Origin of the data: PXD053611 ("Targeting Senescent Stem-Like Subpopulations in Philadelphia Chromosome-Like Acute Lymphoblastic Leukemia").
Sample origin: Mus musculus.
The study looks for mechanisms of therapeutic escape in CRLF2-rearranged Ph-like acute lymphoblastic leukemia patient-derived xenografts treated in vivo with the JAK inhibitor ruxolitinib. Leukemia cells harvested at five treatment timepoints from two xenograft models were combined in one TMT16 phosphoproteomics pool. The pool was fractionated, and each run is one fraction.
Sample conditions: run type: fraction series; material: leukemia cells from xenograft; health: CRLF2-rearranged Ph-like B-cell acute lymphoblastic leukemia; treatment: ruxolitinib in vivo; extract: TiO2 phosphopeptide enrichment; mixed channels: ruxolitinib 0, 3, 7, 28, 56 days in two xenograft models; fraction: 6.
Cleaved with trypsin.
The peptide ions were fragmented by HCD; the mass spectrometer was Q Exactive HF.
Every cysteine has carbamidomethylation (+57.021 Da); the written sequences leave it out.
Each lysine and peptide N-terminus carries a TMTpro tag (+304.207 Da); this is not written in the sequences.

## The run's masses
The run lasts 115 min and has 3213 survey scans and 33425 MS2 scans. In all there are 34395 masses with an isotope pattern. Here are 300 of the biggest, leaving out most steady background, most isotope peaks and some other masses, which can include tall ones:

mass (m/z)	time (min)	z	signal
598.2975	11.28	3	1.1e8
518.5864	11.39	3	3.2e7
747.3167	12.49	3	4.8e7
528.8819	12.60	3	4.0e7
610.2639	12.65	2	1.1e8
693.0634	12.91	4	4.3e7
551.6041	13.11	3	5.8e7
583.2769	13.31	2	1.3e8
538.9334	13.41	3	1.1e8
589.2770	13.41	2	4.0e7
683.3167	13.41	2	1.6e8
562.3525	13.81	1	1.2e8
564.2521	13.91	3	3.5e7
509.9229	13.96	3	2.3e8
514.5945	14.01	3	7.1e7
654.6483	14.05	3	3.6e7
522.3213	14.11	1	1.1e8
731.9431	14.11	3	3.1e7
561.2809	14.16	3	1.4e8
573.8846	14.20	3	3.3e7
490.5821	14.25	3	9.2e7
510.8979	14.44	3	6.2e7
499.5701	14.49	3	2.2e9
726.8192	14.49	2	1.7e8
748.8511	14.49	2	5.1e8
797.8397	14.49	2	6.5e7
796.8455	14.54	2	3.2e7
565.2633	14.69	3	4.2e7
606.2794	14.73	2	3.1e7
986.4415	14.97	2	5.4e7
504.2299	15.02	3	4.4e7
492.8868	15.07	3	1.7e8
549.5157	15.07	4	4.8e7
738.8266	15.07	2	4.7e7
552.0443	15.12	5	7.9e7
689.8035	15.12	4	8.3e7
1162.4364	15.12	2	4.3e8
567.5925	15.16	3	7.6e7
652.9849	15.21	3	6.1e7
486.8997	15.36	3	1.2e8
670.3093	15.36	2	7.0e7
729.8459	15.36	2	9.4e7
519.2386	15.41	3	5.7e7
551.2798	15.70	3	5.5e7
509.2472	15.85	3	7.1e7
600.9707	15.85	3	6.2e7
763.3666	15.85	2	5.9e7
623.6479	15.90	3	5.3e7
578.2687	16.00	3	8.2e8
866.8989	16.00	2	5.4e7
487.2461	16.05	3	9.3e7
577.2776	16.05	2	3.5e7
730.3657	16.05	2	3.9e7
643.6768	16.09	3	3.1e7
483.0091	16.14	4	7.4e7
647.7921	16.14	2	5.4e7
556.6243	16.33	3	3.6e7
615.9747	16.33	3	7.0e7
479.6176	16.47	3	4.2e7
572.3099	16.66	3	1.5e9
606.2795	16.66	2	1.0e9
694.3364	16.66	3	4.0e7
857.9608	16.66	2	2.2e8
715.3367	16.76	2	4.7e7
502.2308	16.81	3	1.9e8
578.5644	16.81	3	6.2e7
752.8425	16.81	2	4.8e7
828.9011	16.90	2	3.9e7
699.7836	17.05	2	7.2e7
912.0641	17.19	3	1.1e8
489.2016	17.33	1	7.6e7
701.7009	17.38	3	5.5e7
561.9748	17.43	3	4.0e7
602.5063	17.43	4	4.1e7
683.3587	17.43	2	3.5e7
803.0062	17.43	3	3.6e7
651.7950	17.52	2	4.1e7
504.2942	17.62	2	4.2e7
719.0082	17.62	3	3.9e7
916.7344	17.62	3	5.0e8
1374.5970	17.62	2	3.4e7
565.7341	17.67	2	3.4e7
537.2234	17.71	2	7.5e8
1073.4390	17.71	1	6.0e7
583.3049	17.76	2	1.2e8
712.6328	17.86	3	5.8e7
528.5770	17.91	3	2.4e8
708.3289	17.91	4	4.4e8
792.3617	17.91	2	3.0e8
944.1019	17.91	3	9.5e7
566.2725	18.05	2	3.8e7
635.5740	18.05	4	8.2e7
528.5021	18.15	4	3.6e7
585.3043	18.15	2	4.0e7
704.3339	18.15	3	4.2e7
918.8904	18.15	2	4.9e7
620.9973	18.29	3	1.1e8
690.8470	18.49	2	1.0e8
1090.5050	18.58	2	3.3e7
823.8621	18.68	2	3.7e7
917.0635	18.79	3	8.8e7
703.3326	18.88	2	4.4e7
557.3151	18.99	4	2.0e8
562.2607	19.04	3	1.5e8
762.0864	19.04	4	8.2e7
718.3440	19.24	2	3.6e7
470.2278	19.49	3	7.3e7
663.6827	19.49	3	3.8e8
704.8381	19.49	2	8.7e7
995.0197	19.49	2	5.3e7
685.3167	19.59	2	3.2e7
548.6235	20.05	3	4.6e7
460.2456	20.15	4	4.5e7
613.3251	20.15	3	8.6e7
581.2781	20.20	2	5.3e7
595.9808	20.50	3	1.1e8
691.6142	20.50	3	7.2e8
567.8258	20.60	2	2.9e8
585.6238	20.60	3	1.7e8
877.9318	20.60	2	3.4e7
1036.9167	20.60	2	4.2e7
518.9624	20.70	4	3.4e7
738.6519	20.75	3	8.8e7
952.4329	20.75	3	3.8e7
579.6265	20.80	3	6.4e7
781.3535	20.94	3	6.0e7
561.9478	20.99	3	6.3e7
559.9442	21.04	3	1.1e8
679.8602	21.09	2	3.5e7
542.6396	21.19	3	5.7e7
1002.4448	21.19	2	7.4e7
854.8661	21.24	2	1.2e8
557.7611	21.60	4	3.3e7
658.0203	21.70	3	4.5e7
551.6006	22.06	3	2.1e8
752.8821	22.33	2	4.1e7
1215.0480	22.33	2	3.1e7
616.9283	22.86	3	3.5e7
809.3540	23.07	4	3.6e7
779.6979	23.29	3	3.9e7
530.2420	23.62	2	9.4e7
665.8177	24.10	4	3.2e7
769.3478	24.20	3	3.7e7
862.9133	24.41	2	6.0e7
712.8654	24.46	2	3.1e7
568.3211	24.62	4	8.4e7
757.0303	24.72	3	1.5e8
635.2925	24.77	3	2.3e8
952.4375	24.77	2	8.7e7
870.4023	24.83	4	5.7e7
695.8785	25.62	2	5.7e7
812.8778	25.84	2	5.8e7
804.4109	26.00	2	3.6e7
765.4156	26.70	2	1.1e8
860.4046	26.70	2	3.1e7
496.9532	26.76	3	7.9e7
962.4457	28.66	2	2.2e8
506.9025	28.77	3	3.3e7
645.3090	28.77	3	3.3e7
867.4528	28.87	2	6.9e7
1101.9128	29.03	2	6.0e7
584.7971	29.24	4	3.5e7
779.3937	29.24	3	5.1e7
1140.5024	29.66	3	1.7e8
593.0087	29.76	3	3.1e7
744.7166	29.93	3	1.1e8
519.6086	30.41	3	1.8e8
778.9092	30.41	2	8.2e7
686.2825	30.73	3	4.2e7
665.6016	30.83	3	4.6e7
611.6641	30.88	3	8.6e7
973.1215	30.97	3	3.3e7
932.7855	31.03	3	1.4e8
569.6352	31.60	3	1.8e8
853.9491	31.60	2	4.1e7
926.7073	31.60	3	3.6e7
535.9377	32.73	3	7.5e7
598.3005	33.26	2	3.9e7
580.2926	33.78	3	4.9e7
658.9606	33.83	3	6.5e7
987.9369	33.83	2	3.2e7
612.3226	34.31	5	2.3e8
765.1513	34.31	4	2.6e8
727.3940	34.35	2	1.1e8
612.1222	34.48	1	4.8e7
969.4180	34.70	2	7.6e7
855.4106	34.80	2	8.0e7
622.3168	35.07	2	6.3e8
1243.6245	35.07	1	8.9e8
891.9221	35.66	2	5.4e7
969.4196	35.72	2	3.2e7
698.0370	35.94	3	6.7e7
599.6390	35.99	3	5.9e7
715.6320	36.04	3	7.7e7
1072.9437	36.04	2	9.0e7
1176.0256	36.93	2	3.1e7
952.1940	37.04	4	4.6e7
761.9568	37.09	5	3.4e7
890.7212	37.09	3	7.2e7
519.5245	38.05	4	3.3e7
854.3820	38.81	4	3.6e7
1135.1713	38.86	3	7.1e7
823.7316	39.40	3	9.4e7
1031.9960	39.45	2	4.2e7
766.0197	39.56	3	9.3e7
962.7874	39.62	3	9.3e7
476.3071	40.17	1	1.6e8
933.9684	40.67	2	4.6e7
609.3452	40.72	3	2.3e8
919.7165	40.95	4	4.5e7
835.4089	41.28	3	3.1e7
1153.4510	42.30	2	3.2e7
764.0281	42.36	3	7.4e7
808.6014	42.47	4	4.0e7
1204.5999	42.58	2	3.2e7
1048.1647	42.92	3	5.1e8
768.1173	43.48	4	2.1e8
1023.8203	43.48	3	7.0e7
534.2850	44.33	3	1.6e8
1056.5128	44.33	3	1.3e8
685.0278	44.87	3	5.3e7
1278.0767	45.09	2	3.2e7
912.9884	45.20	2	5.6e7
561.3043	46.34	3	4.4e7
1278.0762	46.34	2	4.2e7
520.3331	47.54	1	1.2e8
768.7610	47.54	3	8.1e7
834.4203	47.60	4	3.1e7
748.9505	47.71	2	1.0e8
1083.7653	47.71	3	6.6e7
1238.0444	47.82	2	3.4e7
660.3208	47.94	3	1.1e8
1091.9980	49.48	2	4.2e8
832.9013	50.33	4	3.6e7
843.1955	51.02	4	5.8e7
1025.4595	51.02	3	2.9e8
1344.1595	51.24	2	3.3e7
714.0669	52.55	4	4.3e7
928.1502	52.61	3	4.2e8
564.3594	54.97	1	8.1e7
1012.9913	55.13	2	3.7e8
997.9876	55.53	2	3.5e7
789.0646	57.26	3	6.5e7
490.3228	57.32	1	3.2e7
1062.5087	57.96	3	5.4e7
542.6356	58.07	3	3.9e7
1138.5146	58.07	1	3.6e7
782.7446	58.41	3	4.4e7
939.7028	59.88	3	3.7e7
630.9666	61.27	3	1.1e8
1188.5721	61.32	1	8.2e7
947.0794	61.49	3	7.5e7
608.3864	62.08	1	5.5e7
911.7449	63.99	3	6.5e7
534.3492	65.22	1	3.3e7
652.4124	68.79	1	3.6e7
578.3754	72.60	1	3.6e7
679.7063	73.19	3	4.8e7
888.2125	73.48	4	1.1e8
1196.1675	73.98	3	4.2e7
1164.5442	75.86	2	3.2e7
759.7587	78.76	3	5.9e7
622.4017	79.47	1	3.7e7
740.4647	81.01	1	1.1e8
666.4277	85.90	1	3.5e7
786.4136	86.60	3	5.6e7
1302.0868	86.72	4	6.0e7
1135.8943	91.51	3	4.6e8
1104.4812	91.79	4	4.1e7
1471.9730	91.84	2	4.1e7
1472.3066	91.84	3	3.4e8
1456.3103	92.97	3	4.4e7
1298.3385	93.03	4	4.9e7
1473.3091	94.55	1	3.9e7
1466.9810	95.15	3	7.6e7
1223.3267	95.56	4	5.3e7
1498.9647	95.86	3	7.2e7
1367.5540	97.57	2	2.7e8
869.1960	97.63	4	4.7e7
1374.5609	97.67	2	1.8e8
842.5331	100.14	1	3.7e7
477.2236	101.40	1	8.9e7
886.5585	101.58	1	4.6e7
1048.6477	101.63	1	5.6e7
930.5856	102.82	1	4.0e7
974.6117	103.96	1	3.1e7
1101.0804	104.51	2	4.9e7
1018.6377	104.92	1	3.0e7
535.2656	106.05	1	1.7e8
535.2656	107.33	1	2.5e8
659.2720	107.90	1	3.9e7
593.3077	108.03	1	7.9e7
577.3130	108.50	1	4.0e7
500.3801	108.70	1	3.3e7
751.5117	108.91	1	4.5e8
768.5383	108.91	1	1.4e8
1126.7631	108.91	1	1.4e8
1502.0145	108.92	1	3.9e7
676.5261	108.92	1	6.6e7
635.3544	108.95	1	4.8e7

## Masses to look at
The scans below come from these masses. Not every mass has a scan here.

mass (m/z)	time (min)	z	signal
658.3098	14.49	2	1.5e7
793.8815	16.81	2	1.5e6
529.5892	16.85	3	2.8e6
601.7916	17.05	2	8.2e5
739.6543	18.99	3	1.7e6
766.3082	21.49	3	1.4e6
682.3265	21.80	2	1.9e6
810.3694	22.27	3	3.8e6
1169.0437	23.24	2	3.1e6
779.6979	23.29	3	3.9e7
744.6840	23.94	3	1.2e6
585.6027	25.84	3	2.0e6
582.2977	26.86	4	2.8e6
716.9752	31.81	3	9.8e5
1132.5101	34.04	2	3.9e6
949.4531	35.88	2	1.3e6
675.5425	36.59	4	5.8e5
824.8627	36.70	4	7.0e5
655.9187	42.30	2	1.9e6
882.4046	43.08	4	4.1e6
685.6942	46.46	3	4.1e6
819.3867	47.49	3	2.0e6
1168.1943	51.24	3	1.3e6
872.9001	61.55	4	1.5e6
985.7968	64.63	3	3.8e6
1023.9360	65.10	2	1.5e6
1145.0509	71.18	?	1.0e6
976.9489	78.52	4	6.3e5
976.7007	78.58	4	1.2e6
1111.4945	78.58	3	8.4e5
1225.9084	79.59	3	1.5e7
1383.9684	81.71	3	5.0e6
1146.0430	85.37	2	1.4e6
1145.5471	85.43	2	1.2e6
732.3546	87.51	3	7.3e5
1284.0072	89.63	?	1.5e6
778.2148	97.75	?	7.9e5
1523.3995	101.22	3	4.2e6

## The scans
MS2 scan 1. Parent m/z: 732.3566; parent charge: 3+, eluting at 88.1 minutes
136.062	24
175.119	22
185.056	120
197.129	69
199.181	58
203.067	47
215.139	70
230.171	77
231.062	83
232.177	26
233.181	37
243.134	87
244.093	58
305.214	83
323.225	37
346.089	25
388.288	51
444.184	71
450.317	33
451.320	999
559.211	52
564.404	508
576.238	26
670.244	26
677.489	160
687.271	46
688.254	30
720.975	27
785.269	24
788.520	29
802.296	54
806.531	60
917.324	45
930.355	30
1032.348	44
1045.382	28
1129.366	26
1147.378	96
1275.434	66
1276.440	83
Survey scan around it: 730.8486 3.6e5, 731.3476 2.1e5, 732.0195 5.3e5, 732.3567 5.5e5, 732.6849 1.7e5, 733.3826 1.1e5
Peptide call: LLLTRFVFCS[Phospho]AT[Phospho]M[Oxidation]R (prob. 30%); or T[Phospho]SCHRWICREHLR (prob. 10%)
Fragment assignments (top candidate): y1 175.119; y8 1147.378; b5^2 451.320; y8-18 1129.366; y9-18 1276.440; cleaved tag 305.214

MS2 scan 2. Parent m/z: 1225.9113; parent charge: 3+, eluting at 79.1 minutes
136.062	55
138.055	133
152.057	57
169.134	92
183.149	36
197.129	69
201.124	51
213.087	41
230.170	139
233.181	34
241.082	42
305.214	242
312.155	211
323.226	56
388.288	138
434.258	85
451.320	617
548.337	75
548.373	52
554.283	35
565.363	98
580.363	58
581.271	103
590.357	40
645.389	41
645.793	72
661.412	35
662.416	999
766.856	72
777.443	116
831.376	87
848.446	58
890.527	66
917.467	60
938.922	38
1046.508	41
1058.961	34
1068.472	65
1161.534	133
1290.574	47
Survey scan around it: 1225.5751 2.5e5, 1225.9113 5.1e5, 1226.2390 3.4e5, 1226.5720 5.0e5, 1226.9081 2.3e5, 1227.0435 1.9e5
Peptide call: EREES[Phospho]EDELEETNGSNPVDIEIDPNK (prob. 99%)
Fragment assignments: y1 451.320; y2 565.363; y3 662.416; y4 777.443; y5 890.527; b1 434.258; b2 590.357; b4 848.446; y2-17 548.337; y3-17 645.389; b5-98 917.467; b6-98 1046.508; b7-98 1161.534; b7-98^2 581.271; b8-98 1290.574; b8-98^2 645.793; b10-98^2 766.856; b11-98^2 831.376; b13-98^2 938.922; internal-PV-28 169.134; internal-PV 197.129; internal-DP 213.087; internal-PVD 312.155; internal-PVDIE 554.283; cleaved tag 305.214

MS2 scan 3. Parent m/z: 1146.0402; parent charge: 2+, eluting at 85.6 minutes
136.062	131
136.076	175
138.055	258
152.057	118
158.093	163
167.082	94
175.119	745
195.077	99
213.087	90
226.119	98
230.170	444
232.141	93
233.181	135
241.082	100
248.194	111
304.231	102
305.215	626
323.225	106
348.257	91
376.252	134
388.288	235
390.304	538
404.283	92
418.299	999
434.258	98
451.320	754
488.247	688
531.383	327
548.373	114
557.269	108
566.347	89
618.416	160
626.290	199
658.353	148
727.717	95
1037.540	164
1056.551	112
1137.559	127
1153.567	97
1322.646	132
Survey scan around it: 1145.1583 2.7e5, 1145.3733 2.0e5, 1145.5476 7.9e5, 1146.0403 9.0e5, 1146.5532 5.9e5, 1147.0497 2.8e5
Peptide call: LLSSSDDDANILSS[Phospho]PTDR isolated at M+1 (prob. 75%)
Fragment assignments: y1 175.119; y4 488.247; b1 418.299; b2 531.383; b3 618.416; b8 1137.559; b10 1322.646; y1-17 158.093; y5-98 557.269; a1 390.304; cleaved tag 305.215

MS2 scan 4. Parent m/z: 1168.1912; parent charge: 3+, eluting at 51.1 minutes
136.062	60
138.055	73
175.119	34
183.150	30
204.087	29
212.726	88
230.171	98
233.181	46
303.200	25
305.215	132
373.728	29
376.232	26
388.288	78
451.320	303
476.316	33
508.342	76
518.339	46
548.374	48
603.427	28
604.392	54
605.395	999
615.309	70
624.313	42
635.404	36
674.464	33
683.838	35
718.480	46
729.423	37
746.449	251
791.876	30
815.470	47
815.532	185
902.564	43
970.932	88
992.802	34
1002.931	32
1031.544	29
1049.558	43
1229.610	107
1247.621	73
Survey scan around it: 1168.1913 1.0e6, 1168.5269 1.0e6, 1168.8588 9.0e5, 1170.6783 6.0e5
Peptide call: GRLDSSEM[Oxidation]DHS[Phospho]ENEDYTM[Oxidation]SSPLPGK (prob. 60%); or GRLDS[Phospho]SEM[Oxidation]DHSENEDYTM[Oxidation]SSPLPGK (prob. 10%); or GRLDSSEM[Oxidation]DHSENEDYTM[Oxidation]S[Phospho]SPLPGK (prob. 10%)
Fragment assignments (top candidate): y1 451.320; y2 508.342; y3 605.395; y3^2 303.200; y4 718.480; y5 815.532; y6 902.564; b2 518.339; b4 746.449; b4^2 373.728; b7 1049.558; b4-17 729.423; b5-18 815.470; b7-18 1031.544; b9-64 1247.621; b15-98^2 1002.931; a3 603.427; cleaved tag 305.215

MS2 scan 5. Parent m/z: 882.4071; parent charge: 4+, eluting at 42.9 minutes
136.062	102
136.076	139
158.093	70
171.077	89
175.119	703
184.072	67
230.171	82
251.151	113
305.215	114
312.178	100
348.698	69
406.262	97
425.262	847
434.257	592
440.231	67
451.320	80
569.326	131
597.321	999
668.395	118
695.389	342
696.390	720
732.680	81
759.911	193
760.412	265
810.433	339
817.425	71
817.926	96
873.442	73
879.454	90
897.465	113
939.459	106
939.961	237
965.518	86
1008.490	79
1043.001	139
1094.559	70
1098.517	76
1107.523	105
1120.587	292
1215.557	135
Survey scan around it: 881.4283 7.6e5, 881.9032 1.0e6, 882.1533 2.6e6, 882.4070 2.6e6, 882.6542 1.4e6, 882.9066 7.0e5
Peptide call: EYVNSTS[Phospho]EESHDEDEIRPVQQQDLHR isolated at M+2 (prob. 40%); or EYVNSTSEES[Phospho]HDEDEIRPVQQQDLHR isolated at M+2 (prob. 35%); or EYVNST[Phospho]SEESHDEDEIRPVQQQDLHR isolated at M+2 (prob. 20%); or EYVNS[Phospho]TSEESHDEDEIRPVQQQDLHR isolated at M+2 (prob. 5%)
Fragment assignments (top candidate): y1 175.119; y2 312.178; y3 425.262; y9 1120.587; y11^2 695.389; y12^2 759.911; y13^2 817.425; y15^2 939.459; b1 434.257; b2 597.321; b3 696.390; b4 810.433; b5 897.465; y1-17 158.093; y17-17^2 1043.001; y18-17^2 1107.523; b5-18 879.454; a1 406.262; a2 569.326; a3 668.395; internal-LH 251.151; immonium Y 136.076; cleaved tag 305.215; y12^2 13C 760.412; y13^2 13C 817.926; y15^2 13C 939.961

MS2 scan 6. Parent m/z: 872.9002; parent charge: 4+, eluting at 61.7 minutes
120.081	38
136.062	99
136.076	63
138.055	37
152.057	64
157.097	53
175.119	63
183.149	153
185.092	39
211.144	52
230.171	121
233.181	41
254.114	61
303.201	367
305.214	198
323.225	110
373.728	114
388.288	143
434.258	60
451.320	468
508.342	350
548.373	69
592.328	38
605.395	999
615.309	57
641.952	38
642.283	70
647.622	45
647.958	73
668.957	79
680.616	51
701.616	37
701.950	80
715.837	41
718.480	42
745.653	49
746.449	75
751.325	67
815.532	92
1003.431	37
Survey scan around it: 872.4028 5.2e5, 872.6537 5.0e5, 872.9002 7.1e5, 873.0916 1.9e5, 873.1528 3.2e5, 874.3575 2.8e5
Peptide call: GRLDSS[Phospho]EM[Oxidation]DHSENEDYTMSSPLPGK isolated at M+2 (prob. 30%); or GRLDS[Phospho]SEM[Oxidation]DHSENEDYTMSSPLPGK isolated at M+2 (prob. 25%); or GRLDSSEM[Oxidation]DHSENEDYTMSS[Phospho]PLPGK isolated at M+2 (prob. 20%); or GRLDSSEM[Oxidation]DHSENEDYTMS[Phospho]SPLPGK isolated at M+2 (prob. 5%)
Fragment assignments (top candidate): y1 451.320; y2 508.342; y3 605.395; y3^2 303.201; y4 718.480; y5 815.532; b4 746.449; b4^2 373.728; b15^3 701.616; b10-98^2 715.837; internal-SP-28 157.097; internal-PL-28 183.149; internal-SP 185.092; internal-PL 211.144; immonium Y 136.076; cleaved tag 305.214; b15^3 13C 701.950

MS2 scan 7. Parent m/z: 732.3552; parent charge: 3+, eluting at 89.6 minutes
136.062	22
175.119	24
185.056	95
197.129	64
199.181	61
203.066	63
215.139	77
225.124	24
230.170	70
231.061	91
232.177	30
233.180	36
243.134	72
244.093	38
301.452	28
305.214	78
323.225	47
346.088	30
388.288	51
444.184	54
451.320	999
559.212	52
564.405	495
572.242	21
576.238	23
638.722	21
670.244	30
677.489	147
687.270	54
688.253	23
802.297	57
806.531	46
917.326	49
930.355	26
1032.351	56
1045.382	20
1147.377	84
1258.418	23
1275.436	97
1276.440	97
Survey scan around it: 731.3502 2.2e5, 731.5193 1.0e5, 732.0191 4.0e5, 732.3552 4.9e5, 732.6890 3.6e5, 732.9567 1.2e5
Peptide call: LLLTRFVFCS[Phospho]AT[Phospho]M[Oxidation]R (prob. 35%); or T[Phospho]SCHRWICREHLR (prob. 15%)
Fragment assignments (top candidate): y1 175.119; y8 1147.377; b5^2 451.320; y9-18 1276.440; y9-18^2 638.722; cleaved tag 305.214

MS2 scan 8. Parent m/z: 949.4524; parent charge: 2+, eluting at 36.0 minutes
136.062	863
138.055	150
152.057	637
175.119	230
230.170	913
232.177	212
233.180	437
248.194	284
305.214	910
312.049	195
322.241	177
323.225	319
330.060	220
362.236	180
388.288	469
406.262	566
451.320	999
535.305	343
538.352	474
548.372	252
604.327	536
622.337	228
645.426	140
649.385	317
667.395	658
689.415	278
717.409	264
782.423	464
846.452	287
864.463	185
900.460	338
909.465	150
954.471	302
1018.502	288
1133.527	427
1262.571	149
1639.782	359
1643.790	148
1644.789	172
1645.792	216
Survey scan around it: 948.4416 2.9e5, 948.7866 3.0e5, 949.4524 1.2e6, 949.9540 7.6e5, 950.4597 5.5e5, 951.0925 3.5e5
Peptide call: TES[Phospho]LEGDDESK (prob. 99%)
Fragment assignments: y1 451.320; y2 538.352; y3 667.395; y4 782.423; y6 954.471; b1 406.262; b2 535.305; y3-18 649.385; b3-98 604.327; b4-98 717.409; b5-98 846.452; b7-98 1018.502; b8-98 1133.527; b9-98 1262.571; precursor-98^2 900.460; cleaved tag 305.214

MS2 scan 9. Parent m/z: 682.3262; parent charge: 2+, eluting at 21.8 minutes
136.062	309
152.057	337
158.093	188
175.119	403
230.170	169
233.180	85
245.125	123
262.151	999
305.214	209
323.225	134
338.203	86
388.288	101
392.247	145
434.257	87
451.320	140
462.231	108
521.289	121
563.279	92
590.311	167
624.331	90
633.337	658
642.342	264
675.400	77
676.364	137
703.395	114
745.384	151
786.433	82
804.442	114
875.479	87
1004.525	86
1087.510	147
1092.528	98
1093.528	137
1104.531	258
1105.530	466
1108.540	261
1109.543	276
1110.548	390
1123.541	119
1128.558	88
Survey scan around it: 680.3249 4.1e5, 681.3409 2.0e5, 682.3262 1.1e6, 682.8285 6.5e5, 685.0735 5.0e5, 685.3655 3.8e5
Peptide call: SES[Phospho]LTAESR (prob. 99%)
Fragment assignments: y1 175.119; y2 262.151; y4 462.231; y5 563.279; y6 676.364; b1 392.247; b2 521.289; y1-17 158.093; y2-17 245.125; y7-98 745.384; b3-98 590.311; b4-98 703.395; b5-98 804.442; b6-98 875.479; b7-98 1004.525; precursor-98^2 633.337; cleaved tag 305.214

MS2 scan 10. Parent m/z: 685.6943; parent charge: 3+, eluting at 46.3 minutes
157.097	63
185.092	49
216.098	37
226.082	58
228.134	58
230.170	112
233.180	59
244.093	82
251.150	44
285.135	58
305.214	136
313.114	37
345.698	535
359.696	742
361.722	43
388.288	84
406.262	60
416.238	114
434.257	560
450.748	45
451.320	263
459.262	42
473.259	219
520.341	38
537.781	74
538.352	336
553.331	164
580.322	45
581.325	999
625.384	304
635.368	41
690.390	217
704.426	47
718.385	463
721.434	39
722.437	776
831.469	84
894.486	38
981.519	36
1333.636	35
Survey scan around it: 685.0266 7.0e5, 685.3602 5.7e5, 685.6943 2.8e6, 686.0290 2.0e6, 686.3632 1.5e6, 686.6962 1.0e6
Peptide call: EFHLNESGDPSSK (prob. 99%)
Fragment assignments: y1 451.320; y2 538.352; y3 625.384; y4 722.437; y4^2 361.722; y6 894.486; y7 981.519; b1 434.257; b2 581.325; b3 718.385; b3^2 359.696; b4 831.469; b4^2 416.238; b5^2 473.259; b6^2 537.781; b9 1333.636; y2-18 520.341; y4-18 704.426; a1 406.262; a2 553.331; a3 690.390; internal-PS-28 157.097; internal-PS 185.092; internal-NE-28 216.098; internal-NE-18 226.082; internal-LN 228.134; internal-NE 244.093; internal-HL 251.150; internal-FH 285.135; cleaved tag 305.214

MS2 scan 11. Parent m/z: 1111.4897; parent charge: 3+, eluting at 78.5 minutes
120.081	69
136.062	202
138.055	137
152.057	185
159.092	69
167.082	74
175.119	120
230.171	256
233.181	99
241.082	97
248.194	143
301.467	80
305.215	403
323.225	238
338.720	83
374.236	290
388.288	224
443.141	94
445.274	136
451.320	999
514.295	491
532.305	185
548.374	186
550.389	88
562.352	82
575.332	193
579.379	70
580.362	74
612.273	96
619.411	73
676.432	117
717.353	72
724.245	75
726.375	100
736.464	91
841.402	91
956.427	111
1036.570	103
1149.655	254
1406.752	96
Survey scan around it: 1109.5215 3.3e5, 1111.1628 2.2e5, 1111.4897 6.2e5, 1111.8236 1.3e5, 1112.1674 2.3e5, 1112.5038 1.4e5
Peptide call: S[Phospho]AS[Phospho]PDDDLGSSN[Deamidated]WEAADLGNEERK (prob. 50%); or S[Phospho]AS[Phospho]PDDDLGSSNWEAADLGNEERK isolated at M+1 (prob. 10%); or S[Phospho]ASPDDDLGS[Phospho]SNWEAADLGNEERK isolated at M+1 (prob. 10%); or S[Phospho]ASPDDDLGSS[Phospho]NWEAADLGNEERK isolated at M+1 (prob. 10%)
Fragment assignments (top candidate): y1 451.320; y3 736.464; y6 1036.570; y7 1149.655; y7^2 575.332; y10 1406.752; b2-98 445.274; b3-98 612.273; internal-PDDD 443.141; immonium W 159.092; cleaved tag 305.215

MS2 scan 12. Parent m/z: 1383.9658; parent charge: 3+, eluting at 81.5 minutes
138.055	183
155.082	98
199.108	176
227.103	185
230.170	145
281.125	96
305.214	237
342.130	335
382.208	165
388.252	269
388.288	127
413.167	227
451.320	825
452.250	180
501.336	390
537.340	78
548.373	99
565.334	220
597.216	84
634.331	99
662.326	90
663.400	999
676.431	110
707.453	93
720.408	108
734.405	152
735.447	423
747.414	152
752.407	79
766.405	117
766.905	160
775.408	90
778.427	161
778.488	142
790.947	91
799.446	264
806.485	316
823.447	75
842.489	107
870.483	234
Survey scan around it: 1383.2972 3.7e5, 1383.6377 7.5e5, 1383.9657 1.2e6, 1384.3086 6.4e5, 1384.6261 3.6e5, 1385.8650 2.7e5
Peptide call: M[Oxidation]LPHAPGVQM[Oxidation]QAIPEDAVHEDS[Phospho]GDEDGEDPDK (prob. 55%)
Fragment assignments: y1 451.320; y3 663.400; y4 778.427; b1 452.250; b2 565.334; b4 799.446; b5 870.483; b2-64 501.336; b4-64 735.447; b5-64 806.485; a2 537.340; a5 842.489; internal-PED 342.130; internal-PGVQ 382.208; internal-PEDA 413.167; cleaved tag 305.214

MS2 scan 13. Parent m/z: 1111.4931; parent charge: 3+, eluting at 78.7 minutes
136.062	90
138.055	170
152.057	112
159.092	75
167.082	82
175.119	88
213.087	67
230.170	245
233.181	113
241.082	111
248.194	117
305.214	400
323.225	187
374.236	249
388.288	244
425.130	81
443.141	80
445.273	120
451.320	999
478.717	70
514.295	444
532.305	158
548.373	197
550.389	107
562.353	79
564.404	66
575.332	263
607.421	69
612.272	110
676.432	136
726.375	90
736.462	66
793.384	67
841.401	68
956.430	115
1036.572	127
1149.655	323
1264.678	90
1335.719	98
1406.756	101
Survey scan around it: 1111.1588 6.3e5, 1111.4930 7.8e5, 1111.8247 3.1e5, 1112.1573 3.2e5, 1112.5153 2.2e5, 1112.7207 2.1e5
Peptide call: S[Phospho]AS[Phospho]PDDDLGSSNWEAADLGNEERK isolated at M+1 (prob. 30%); or S[Phospho]ASPDDDLGS[Phospho]SNWEAADLGNEERK isolated at M+1 (prob. 25%); or S[Phospho]ASPDDDLGSS[Phospho]NWEAADLGNEERK isolated at M+1 (prob. 25%)
Fragment assignments (top candidate): y1 451.320; y2 607.421; y3 736.462; y6 1036.572; y7 1149.655; y7^2 575.332; y8 1264.678; y9 1335.719; y10 1406.756; b2-98 445.273; b3-98 612.272; internal-PDDD 443.141; immonium W 159.092; cleaved tag 305.214

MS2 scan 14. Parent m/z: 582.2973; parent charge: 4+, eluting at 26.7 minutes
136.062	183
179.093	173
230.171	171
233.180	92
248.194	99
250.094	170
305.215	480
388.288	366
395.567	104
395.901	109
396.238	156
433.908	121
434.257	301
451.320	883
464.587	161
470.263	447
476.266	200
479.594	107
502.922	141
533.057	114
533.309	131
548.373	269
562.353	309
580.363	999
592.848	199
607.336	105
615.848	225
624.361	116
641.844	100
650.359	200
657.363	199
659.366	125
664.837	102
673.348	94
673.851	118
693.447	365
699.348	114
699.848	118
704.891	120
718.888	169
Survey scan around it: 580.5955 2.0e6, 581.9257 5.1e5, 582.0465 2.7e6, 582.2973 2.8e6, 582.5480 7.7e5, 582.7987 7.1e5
Peptide call: ESRRS[Phospho]LTNS[Phospho]HLEK isolated at M+1 (prob. 40%); or ES[Phospho]RRSLTNS[Phospho]HLEK isolated at M+1 (prob. 35%); or ESRRSLT[Phospho]NS[Phospho]HLEK isolated at M+1 (prob. 15%)
Fragment assignments (top candidate): y1 451.320; y2 580.363; y3 693.447; b1 434.257; b8^2 664.837; y2-18 562.353; b8-98^2 615.848; b9-98^2 699.348; cleaved tag 305.215; b9-98^2 13C 699.848

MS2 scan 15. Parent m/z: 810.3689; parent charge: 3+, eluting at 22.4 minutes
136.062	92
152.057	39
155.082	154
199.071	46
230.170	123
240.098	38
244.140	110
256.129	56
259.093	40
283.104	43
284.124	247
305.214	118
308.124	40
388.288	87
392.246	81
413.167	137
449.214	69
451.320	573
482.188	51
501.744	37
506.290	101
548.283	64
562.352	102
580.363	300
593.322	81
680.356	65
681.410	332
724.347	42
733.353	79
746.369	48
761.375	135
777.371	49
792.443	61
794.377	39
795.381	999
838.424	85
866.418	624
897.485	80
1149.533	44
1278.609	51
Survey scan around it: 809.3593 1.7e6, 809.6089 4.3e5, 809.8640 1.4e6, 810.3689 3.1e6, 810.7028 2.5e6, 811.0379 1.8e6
Peptide call: SNSSDAPGEES[Phospho]SSETEK (prob. 55%); or SNSSDAPGEESS[Phospho]SETEK (prob. 40%)
Fragment assignments (top candidate): y1 451.320; y2 580.363; y3 681.410; y5 897.485; b1 392.246; b2 506.290; b3 593.322; b4 680.356; b5 795.381; b6 866.418; b9 1149.533; y2-18 562.352; y4-18 792.443; y11-98^2 733.353; b5-18 777.371; a6 838.424; internal-PG 155.082; internal-EE 259.093; internal-DAP 284.124; internal-PGEE 413.167; cleaved tag 305.214

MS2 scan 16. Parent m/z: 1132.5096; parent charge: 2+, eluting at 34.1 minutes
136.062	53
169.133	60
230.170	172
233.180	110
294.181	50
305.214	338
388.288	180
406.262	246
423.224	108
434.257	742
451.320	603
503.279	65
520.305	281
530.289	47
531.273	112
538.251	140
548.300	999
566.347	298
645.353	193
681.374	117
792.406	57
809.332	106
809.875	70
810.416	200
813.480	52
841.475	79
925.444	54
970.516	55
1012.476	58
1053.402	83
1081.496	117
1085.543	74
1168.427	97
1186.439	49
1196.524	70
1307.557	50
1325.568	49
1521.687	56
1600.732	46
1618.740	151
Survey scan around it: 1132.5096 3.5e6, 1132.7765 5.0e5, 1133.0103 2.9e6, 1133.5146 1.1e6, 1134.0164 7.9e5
Peptide call: ENPPVEDS[Phospho]SDEDDK (prob. 95%); or ENPPVEDSS[Phospho]DEDDK (prob. 5%)
Fragment assignments (top candidate): y1 451.320; y2 566.347; y3 681.374; y4 810.416; y5 925.444; y6 1012.476; b1 434.257; b2 548.300; b3 645.353; b5 841.475; b6 970.516; b7 1085.543; y4-18 792.406; y7-98 1081.496; y8-98 1196.524; y9-98 1325.568; y11-98 1521.687; y12-98 1618.740; y12-98^2 809.875; b2-18 530.289; b2-17 531.273; a1 406.262; a2 520.305; a5 813.480; internal-PPV 294.181; internal-PPVE 423.224; internal-PPVED 538.251; cleaved tag 305.214

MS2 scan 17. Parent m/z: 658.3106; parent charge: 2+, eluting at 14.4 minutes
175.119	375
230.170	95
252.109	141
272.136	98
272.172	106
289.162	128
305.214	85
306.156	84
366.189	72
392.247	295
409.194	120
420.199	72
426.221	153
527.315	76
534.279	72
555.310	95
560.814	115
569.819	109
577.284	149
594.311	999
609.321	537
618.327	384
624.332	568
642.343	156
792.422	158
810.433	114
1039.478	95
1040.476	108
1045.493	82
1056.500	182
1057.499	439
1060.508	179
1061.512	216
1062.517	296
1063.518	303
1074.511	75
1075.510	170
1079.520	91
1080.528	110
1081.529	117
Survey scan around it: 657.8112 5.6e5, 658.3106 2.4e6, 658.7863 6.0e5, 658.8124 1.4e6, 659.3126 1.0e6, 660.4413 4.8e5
Peptide call: SYS[Phospho]PAHNR (prob. 99%)
Fragment assignments: y1 175.119; y2 289.162; y3 426.221; y5 594.311; b1 392.247; b2 555.310; y2-17 272.136; y3-17 409.194; y5-17 577.284; b3-98 624.332; b5-98 792.422; a2 527.315; precursor-98^2 609.321; internal-HN 252.109; internal-PAH 306.156; internal-PAHN 420.199; cleaved tag 305.214

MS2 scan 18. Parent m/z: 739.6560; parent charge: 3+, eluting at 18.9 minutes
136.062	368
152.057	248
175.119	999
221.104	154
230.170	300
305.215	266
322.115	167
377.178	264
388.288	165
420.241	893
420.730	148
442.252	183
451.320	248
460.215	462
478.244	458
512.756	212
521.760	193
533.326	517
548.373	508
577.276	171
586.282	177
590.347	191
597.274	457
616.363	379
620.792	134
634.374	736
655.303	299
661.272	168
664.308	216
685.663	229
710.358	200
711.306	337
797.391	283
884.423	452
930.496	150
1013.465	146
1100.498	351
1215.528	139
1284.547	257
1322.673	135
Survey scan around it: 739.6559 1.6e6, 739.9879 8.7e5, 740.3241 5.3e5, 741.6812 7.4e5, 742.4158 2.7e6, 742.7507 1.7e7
Peptide call: DLTHS[Phospho]DSESSLHM[Oxidation]SDR (prob. 98%)
Fragment assignments: y1 175.119; y3 377.178; y5 661.272; b1 420.241; b2 533.326; b3 634.374; y4-64 460.215; y5-64 597.274; y6-64 710.358; y7-64 797.391; y8-64 884.423; y9-64 1013.465; y10-64 1100.498; y11-64 1215.528; b3-18 616.363; b5-98^2 420.730; b6-98^2 478.244; b7-98^2 521.760; b8-98^2 586.282; cleaved tag 305.215

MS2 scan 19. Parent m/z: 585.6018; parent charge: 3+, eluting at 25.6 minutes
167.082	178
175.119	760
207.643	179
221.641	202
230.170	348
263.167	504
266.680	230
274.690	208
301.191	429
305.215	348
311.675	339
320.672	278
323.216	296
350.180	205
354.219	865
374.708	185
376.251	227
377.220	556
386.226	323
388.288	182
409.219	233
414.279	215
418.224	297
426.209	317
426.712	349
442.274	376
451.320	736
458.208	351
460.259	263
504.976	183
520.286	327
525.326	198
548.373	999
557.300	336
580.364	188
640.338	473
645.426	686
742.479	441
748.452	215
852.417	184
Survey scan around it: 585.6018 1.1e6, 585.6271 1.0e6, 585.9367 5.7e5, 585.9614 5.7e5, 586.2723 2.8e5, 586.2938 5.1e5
Peptide call: HDT[Phospho]PDLS[Phospho]PPRR (prob. 99%)
Fragment assignments: y1 175.119; y4 525.326; y4^2 263.167; b1 442.274; b1^2 221.641; b2 557.300; y6-98^2 354.219; y8-98^2 460.259; b3-98 640.338; b3-98^2 320.672; b5-98 852.417; b5-98^2 426.712; a1 414.279; cleaved tag 305.215

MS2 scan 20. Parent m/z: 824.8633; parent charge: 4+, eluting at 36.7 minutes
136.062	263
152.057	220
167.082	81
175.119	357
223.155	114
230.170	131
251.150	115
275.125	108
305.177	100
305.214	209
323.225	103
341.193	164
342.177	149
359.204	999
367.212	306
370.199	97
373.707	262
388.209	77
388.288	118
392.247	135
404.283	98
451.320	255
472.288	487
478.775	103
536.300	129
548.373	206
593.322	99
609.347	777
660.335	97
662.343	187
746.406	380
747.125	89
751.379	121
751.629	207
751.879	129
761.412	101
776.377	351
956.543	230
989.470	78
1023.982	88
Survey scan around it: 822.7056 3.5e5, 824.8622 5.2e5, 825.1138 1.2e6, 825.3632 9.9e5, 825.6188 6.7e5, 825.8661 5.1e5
Peptide call: SGSGS[Phospho]VGNGSSRYS[Phospho]PSQNS[Phospho]PIHHIPSR (prob. 20%); or SGSGS[Phospho]VGNGSSRYSPS[Phospho]QNS[Phospho]PIHHIPSR (prob. 10%); or SGSGS[Phospho]VGNGSSRY[Phospho]SPSQNS[Phospho]PIHHIPSR (prob. 5%)
Fragment assignments (top candidate): y1 175.119; y3 359.204; y4 472.288; y5 609.347; y5^2 305.177; y6 746.406; y6^2 373.707; y8 956.543; y8^2 478.775; b1 392.247; b3 536.300; b4 593.322; y3-18 341.193; y3-17 342.177; b5-98 662.343; b6-98 761.412; b12-98^2 660.335; internal-IH-28 223.155; internal-IH 251.150; internal-HH 275.125; internal-IHH 388.209; cleaved tag 305.214

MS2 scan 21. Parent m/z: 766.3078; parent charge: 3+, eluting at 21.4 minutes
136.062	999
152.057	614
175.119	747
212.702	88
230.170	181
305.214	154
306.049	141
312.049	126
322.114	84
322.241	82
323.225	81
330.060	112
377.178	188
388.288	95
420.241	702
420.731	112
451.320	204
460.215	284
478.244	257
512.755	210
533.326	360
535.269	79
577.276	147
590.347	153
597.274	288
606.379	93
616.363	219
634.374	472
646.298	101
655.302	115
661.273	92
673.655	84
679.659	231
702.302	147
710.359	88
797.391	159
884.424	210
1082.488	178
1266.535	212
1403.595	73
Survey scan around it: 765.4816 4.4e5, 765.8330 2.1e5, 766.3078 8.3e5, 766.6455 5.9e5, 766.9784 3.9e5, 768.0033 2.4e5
Peptide call: DLTHS[Phospho]DSESS[Phospho]LHM[Oxidation]SDR (prob. 50%); or DLTHS[Phospho]DSES[Phospho]SLHM[Oxidation]SDR (prob. 35%); or DLTHS[Phospho]DS[Phospho]ESSLHM[Oxidation]SDR (prob. 15%)
Fragment assignments (top candidate): y1 175.119; y3 377.178; y5 661.273; b1 420.241; b2 533.326; b3 634.374; y4-64 460.215; y5-64 597.274; y6-64 710.359; b3-18 616.363; b5-98^2 420.731; b6-98^2 478.244; a3 606.379; cleaved tag 305.214

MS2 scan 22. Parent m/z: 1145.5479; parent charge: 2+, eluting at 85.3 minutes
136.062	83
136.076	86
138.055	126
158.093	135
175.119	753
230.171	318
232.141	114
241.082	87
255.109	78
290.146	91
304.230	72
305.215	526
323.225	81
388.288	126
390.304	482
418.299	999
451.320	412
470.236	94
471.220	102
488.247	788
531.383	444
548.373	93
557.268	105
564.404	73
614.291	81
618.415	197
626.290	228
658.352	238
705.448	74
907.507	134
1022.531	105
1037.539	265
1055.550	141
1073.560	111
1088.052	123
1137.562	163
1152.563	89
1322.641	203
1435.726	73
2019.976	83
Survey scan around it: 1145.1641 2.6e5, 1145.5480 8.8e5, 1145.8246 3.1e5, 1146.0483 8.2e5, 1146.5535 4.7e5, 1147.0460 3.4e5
Peptide call: LLSSSDDDANILSS[Phospho]PTDR (prob. 98%)
Fragment assignments: y1 175.119; y2 290.146; y4 488.247; b1 418.299; b2 531.383; b3 618.415; b4 705.448; b6 907.507; b7 1022.531; b8 1137.562; b10 1322.641; b11 1435.726; y1-17 158.093; y4-18 470.236; y4-17 471.220; y5-98 557.268; y10-98 1055.550; a1 390.304; cleaved tag 305.215

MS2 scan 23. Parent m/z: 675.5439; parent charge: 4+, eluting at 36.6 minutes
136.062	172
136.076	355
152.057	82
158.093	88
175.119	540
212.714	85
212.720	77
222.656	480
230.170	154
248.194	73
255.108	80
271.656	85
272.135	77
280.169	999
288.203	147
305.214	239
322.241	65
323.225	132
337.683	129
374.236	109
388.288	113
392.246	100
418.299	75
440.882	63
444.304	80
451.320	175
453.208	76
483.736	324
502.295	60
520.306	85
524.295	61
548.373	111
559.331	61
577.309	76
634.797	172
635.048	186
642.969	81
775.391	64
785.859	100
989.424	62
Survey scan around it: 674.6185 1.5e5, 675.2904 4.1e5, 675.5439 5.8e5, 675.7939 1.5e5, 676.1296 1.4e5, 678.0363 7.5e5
Peptide call: SQES[Phospho]GYYDRM[Oxidation]DYEDDRLR isolated at M+1 (prob. 75%); or SQESGYY[Phospho]DRM[Oxidation]DYEDDRLR isolated at M+1 (prob. 10%); or SQESGY[Phospho]YDRM[Oxidation]DYEDDRLR isolated at M+1 (prob. 10%)
Fragment assignments (top candidate): y1 175.119; y2 288.203; y3 444.304; y3^2 222.656; y4 559.331; y4^2 280.169; y5^2 337.683; y7^2 483.736; b1 392.246; b2 520.306; y1-17 158.093; y4-17^2 271.656; b2-18 502.295; b5-98 775.391; internal-DR 272.135; immonium Y 136.076; cleaved tag 305.214

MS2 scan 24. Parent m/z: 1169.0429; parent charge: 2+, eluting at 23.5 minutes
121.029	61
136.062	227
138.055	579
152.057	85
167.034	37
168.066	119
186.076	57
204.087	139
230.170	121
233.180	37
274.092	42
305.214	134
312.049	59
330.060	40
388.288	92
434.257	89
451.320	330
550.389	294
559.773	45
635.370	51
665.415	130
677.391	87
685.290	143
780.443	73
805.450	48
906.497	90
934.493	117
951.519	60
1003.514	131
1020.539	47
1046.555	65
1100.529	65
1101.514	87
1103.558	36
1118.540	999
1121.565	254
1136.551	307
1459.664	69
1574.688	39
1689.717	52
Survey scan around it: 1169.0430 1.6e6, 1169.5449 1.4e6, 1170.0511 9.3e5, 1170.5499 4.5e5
Peptide call: ESRQES[Phospho]DPEDDDVK (prob. 99%)
Fragment assignments: y1 451.320; y2 550.389; y3 665.415; y4 780.443; y7 1121.565; b1 434.257; b3 677.391; b4 805.450; b5 934.493; y7-18 1103.558; b6-98 1003.514; b7-98 1118.540; b7-98^2 559.773; b10-98 1459.664; b11-98 1574.688; b12-98 1689.717; a5 906.497; cleaved tag 305.214

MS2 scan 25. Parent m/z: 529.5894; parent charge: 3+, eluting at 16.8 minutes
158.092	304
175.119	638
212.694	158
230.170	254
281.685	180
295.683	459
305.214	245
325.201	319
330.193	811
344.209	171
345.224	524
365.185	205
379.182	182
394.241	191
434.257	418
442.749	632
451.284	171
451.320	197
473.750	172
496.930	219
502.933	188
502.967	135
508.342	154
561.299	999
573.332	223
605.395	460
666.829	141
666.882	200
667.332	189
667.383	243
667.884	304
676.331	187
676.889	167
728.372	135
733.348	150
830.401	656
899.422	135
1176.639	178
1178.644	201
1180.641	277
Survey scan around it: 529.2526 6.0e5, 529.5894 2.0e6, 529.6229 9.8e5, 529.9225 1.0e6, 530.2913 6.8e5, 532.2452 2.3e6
Peptide call: ERS[Phospho]PGDSELGR (prob. 99%)
Fragment assignments: y1 175.119; y3 345.224; y5 561.299; y6 676.331; y7 733.348; y8 830.401; b1 434.257; b2^2 295.683; b3^2 379.182; y1-17 158.092; y9-98 899.422; b2-17 573.332; b3-98^2 330.193; precursor-98^3 496.930; cleaved tag 305.214

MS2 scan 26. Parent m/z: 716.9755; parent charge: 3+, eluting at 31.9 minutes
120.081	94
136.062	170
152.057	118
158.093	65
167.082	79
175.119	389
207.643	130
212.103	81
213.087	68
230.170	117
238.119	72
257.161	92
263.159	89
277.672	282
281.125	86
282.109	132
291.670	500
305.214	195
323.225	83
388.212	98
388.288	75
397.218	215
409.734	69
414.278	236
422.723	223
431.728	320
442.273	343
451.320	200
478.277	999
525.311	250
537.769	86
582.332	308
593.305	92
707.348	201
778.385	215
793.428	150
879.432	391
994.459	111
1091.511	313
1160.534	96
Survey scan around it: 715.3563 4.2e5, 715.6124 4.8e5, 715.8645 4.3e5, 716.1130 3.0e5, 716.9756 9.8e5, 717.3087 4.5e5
Peptide call: HT[Phospho]GPNS[Phospho]PDTANDGFVR (prob. 99%)
Fragment assignments: y1 175.119; y4 478.277; y5 593.305; y6 707.348; y7 778.385; y8 879.432; y9 994.459; y10 1091.511; b1 442.273; y1-17 158.093; y2-17 257.161; y11-98 1160.534; b2-98 525.311; b2-98^2 263.159; b3-98 582.332; b3-98^2 291.670; b5-98 793.428; b5-98^2 397.218; a1 414.278; internal-PN 212.103; internal-PD 213.087; immonium F 120.081; cleaved tag 305.214

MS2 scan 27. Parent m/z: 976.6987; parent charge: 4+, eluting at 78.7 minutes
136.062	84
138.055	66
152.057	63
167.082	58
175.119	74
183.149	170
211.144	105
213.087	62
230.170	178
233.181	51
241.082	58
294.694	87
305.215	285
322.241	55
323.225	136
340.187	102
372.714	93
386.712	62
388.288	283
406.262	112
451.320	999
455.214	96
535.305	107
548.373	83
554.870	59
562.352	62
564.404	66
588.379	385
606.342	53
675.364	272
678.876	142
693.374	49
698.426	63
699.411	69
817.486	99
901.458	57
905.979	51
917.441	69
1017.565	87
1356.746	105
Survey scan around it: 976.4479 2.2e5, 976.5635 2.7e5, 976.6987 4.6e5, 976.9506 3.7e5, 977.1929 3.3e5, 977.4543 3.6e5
Peptide call: TEAS[Phospho]PESMLS[Phospho]PSHGSNLIEDPLEAETQHK isolated at M+1 (prob. 35%); or TEASPES[Phospho]MLS[Phospho]PSHGSN[Deamidated]LIEDPLEAETQHK (prob. 15%); or TEAS[Phospho]PES[Phospho]MLSPSHGSNLIEDPLEAETQHK isolated at M+1 (prob. 10%); or TEAS[Phospho]PESMLSPS[Phospho]HGSNLIEDPLEAETQHK isolated at M+1 (prob. 10%)
Fragment assignments (top candidate): y1 451.320; y2 588.379; y2^2 294.694; y4 817.486; y6 1017.565; y9 1356.746; y9^2 678.876; b1 406.262; b2 535.305; b3 606.342; y3-18 698.426; y3-17 699.411; b4-98 675.364; b6-98 901.458; internal-PL-28 183.149; internal-PL 211.144; internal-DP 213.087; internal-PLE 340.187; internal-IEDP 455.214; cleaved tag 305.215

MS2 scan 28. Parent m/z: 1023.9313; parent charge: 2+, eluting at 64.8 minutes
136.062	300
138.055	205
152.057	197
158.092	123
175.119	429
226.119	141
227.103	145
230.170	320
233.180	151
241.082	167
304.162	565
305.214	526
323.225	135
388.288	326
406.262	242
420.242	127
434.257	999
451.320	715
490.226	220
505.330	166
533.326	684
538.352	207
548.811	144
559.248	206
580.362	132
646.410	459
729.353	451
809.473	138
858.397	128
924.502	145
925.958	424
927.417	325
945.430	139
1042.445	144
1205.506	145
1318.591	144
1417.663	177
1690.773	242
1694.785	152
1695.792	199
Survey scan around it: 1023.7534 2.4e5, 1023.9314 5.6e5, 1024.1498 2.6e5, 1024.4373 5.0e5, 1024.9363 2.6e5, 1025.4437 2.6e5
Peptide call: EVLYDS[Phospho]EGLS[Phospho]ADER (prob. 90%)
Fragment assignments: y1 175.119; y2 304.162; y4 490.226; b1 434.257; b2 533.326; b3 646.410; b4 809.473; b5 924.502; y1-17 158.092; y5-98 559.248; y7-98 729.353; y8-98 858.397; a1 406.262; a2 505.330; cleaved tag 305.214

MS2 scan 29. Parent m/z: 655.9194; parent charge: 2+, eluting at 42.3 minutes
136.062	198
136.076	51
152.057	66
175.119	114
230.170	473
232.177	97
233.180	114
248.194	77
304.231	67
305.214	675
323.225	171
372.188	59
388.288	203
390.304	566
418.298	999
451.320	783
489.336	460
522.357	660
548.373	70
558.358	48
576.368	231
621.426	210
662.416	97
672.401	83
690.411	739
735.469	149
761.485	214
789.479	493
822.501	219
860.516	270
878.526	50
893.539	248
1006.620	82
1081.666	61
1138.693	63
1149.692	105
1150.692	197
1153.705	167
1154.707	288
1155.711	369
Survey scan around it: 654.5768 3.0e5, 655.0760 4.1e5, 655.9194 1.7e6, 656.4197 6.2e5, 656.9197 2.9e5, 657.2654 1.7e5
Peptide call: LASNVAK (prob. 99%)
Fragment assignments: y1 451.320; y2 522.357; y3 621.426; y4 735.469; y5 822.501; y6 893.539; b1 418.298; b2 489.336; b3 576.368; b4 690.411; b5 789.479; b6 860.516; b3-18 558.358; b4-18 672.401; a1 390.304; a3 548.373; a4 662.416; a5 761.485; internal-ASNV 372.188; cleaved tag 305.214

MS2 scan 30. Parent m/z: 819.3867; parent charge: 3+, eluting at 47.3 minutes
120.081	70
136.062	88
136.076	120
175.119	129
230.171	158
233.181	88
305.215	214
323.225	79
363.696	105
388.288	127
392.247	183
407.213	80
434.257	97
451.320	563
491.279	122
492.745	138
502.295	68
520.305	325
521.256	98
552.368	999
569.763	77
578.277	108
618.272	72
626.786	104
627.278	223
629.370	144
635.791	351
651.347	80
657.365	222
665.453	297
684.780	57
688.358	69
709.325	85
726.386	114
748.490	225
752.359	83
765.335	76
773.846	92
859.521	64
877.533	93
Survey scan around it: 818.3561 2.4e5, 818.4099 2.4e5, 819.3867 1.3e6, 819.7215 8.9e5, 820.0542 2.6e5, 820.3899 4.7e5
Peptide call: SQHS[Phospho]SGNGNDFEM[Oxidation]ITK (prob. 95%); or SQHSS[Phospho]GNGNDFEM[Oxidation]ITK (prob. 5%)
Fragment assignments (top candidate): y1 451.320; y2 552.368; y3 665.453; b1 392.247; b2 520.305; b3 657.365; b10^2 684.780; y4-64 748.490; y5-64 877.533; b2-18 502.295; b4-98 726.386; b4-98^2 363.696; b5-98^2 407.213; b7-98^2 492.745; b8-98^2 521.256; b9-98^2 578.277; b10-98^2 635.791; b11-98^2 709.325; b12-98^2 773.846; a3 629.370; immonium F 120.081; cleaved tag 305.215

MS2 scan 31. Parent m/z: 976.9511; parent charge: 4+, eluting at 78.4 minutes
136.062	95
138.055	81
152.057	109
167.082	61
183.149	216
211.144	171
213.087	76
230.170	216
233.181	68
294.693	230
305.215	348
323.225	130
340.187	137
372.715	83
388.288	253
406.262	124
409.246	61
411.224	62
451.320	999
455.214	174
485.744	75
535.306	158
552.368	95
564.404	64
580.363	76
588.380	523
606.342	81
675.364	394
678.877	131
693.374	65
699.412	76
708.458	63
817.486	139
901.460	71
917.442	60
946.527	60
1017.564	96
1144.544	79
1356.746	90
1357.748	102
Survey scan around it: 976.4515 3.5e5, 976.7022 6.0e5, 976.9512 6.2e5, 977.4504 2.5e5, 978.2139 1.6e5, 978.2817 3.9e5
Peptide call: TEAS[Phospho]PESMLS[Phospho]PSHGSNLIEDPLEAETQHK isolated at M+2 (prob. 25%); or TEASPES[Phospho]MLSPSHGS[Phospho]N[Deamidated]LIEDPLEAETQHK isolated at M+1 (prob. 15%); or TEASPES[Phospho]MLS[Phospho]PSHGSNLIEDPLEAETQHK isolated at M+2 (prob. 15%); or TEAS[Phospho]PESMLSPS[Phospho]HGSNLIEDPLEAETQHK isolated at M+2 (prob. 5%)
Fragment assignments (top candidate): y1 451.320; y2 588.380; y2^2 294.693; y4 817.486; y4^2 409.246; y5 946.527; y6 1017.564; y9 1356.746; y9^2 678.877; b1 406.262; b2 535.306; b3 606.342; y3-17 699.412; b4-98 675.364; b6-98 901.460; internal-PL-28 183.149; internal-PL 211.144; internal-DP 213.087; internal-PLE 340.187; internal-PLEA 411.224; internal-IEDP 455.214; cleaved tag 305.215; y9 13C 1357.748

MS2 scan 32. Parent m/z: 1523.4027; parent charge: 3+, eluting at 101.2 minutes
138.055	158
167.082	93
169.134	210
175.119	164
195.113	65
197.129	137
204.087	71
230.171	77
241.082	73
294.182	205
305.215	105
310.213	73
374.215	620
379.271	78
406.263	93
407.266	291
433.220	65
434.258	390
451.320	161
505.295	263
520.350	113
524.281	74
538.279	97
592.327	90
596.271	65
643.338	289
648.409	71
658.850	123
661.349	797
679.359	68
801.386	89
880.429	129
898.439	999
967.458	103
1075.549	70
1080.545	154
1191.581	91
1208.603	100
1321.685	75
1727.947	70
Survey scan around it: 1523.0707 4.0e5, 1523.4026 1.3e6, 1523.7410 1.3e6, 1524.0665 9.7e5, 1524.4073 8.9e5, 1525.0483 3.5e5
Peptide call: EASS[Phospho]PPTHIQLQEEMEPVEGPAPPVLIQLS[Phospho]PPNTDAGAR isolated at M+1 (prob. 90%)
Fragment assignments: y1 175.119; y4 374.215; y8 801.386; y9 898.439; b1 434.258; b2 505.295; b3 592.327; b8^2 596.271; y9-18 880.429; y10-98 967.458; y11-98 1080.545; y12-98 1208.603; y13-98 1321.685; y17-98 1727.947; b4-98 661.349; a1 406.263; internal-PV-28 169.134; internal-PP 195.113; internal-PV 197.129; internal-PPV 294.182; internal-PVL 310.213; internal-PPVL 407.266; internal-PPTH 433.220; internal-PPVLI 520.350; internal-PPVLIQ 648.409; cleaved tag 305.215

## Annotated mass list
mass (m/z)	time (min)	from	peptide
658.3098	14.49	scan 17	SYS[Phospho]PAHNR
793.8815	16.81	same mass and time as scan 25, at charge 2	ERS[Phospho]PGDSELGR
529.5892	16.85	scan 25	ERS[Phospho]PGDSELGR
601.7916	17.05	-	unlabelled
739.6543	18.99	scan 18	DLTHS[Phospho]DSESSLHM[Oxidation]SDR
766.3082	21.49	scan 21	DLTHS[Phospho]DSESS[Phospho]LHM[Oxidation]SDR (site uncertain)
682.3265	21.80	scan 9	SES[Phospho]LTAESR
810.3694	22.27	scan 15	SNSSDAPGEES[Phospho]SSETEK (site uncertain)
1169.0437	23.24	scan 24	ESRQES[Phospho]DPEDDDVK
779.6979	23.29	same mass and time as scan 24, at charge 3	ESRQES[Phospho]DPEDDDVK
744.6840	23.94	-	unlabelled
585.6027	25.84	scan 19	HDT[Phospho]PDLS[Phospho]PPRR
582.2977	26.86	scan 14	ESRRS[Phospho]LTNS[Phospho]HLEK isolated at M+1 (site uncertain)
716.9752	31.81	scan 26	HT[Phospho]GPNS[Phospho]PDTANDGFVR
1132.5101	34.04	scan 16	ENPPVEDS[Phospho]SDEDDK (site uncertain)
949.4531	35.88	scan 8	TES[Phospho]LEGDDESK
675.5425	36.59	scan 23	SQES[Phospho]GYYDRM[Oxidation]DYEDDRLR isolated at M+1 (site uncertain)
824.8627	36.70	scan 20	SGSGS[Phospho]VGNGSSRYS[Phospho]PSQNS[Phospho]PIHHIPSR (only a guess)
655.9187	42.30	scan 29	LASNVAK
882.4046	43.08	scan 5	EYVNSTS[Phospho]EESHDEDEIRPVQQQDLHR isolated at M+2 (site uncertain)
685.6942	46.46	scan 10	EFHLNESGDPSSK
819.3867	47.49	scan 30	SQHS[Phospho]SGNGNDFEM[Oxidation]ITK (site uncertain)
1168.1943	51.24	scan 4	GRLDSSEM[Oxidation]DHS[Phospho]ENEDYTM[Oxidation]SSPLPGK (uncertain)
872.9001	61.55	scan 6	GRLDSS[Phospho]EM[Oxidation]DHSENEDYTMSSPLPGK isolated at M+2 (only a guess)
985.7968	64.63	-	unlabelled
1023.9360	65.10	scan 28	EVLYDS[Phospho]EGLS[Phospho]ADER
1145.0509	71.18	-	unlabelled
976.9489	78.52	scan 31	TEAS[Phospho]PESMLS[Phospho]PSHGSNLIEDPLEAETQHK isolated at M+2 (only a guess)
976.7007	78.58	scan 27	TEAS[Phospho]PESMLS[Phospho]PSHGSNLIEDPLEAETQHK isolated at M+1 (only a guess)
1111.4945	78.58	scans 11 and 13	S[Phospho]AS[Phospho]PDDDLGSSN[Deamidated]WEAADLGNEERK (modification uncertain)
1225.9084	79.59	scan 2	EREES[Phospho]EDELEETNGSNPVDIEIDPNK
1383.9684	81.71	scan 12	M[Oxidation]LPHAPGVQM[Oxidation]QAIPEDAVHEDS[Phospho]GDEDGEDPDK (uncertain)
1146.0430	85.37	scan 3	LLSSSDDDANILSS[Phospho]PTDR isolated at M+1 (uncertain)
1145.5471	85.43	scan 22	LLSSSDDDANILSS[Phospho]PTDR
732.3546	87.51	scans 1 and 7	LLLTRFVFCS[Phospho]AT[Phospho]M[Oxidation]R (only a guess)
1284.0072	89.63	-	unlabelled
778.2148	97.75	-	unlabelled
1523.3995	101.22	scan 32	EASS[Phospho]PPTHIQLQEEMEPVEGPAPPVLIQLS[Phospho]PPNTDAGAR isolated at M+1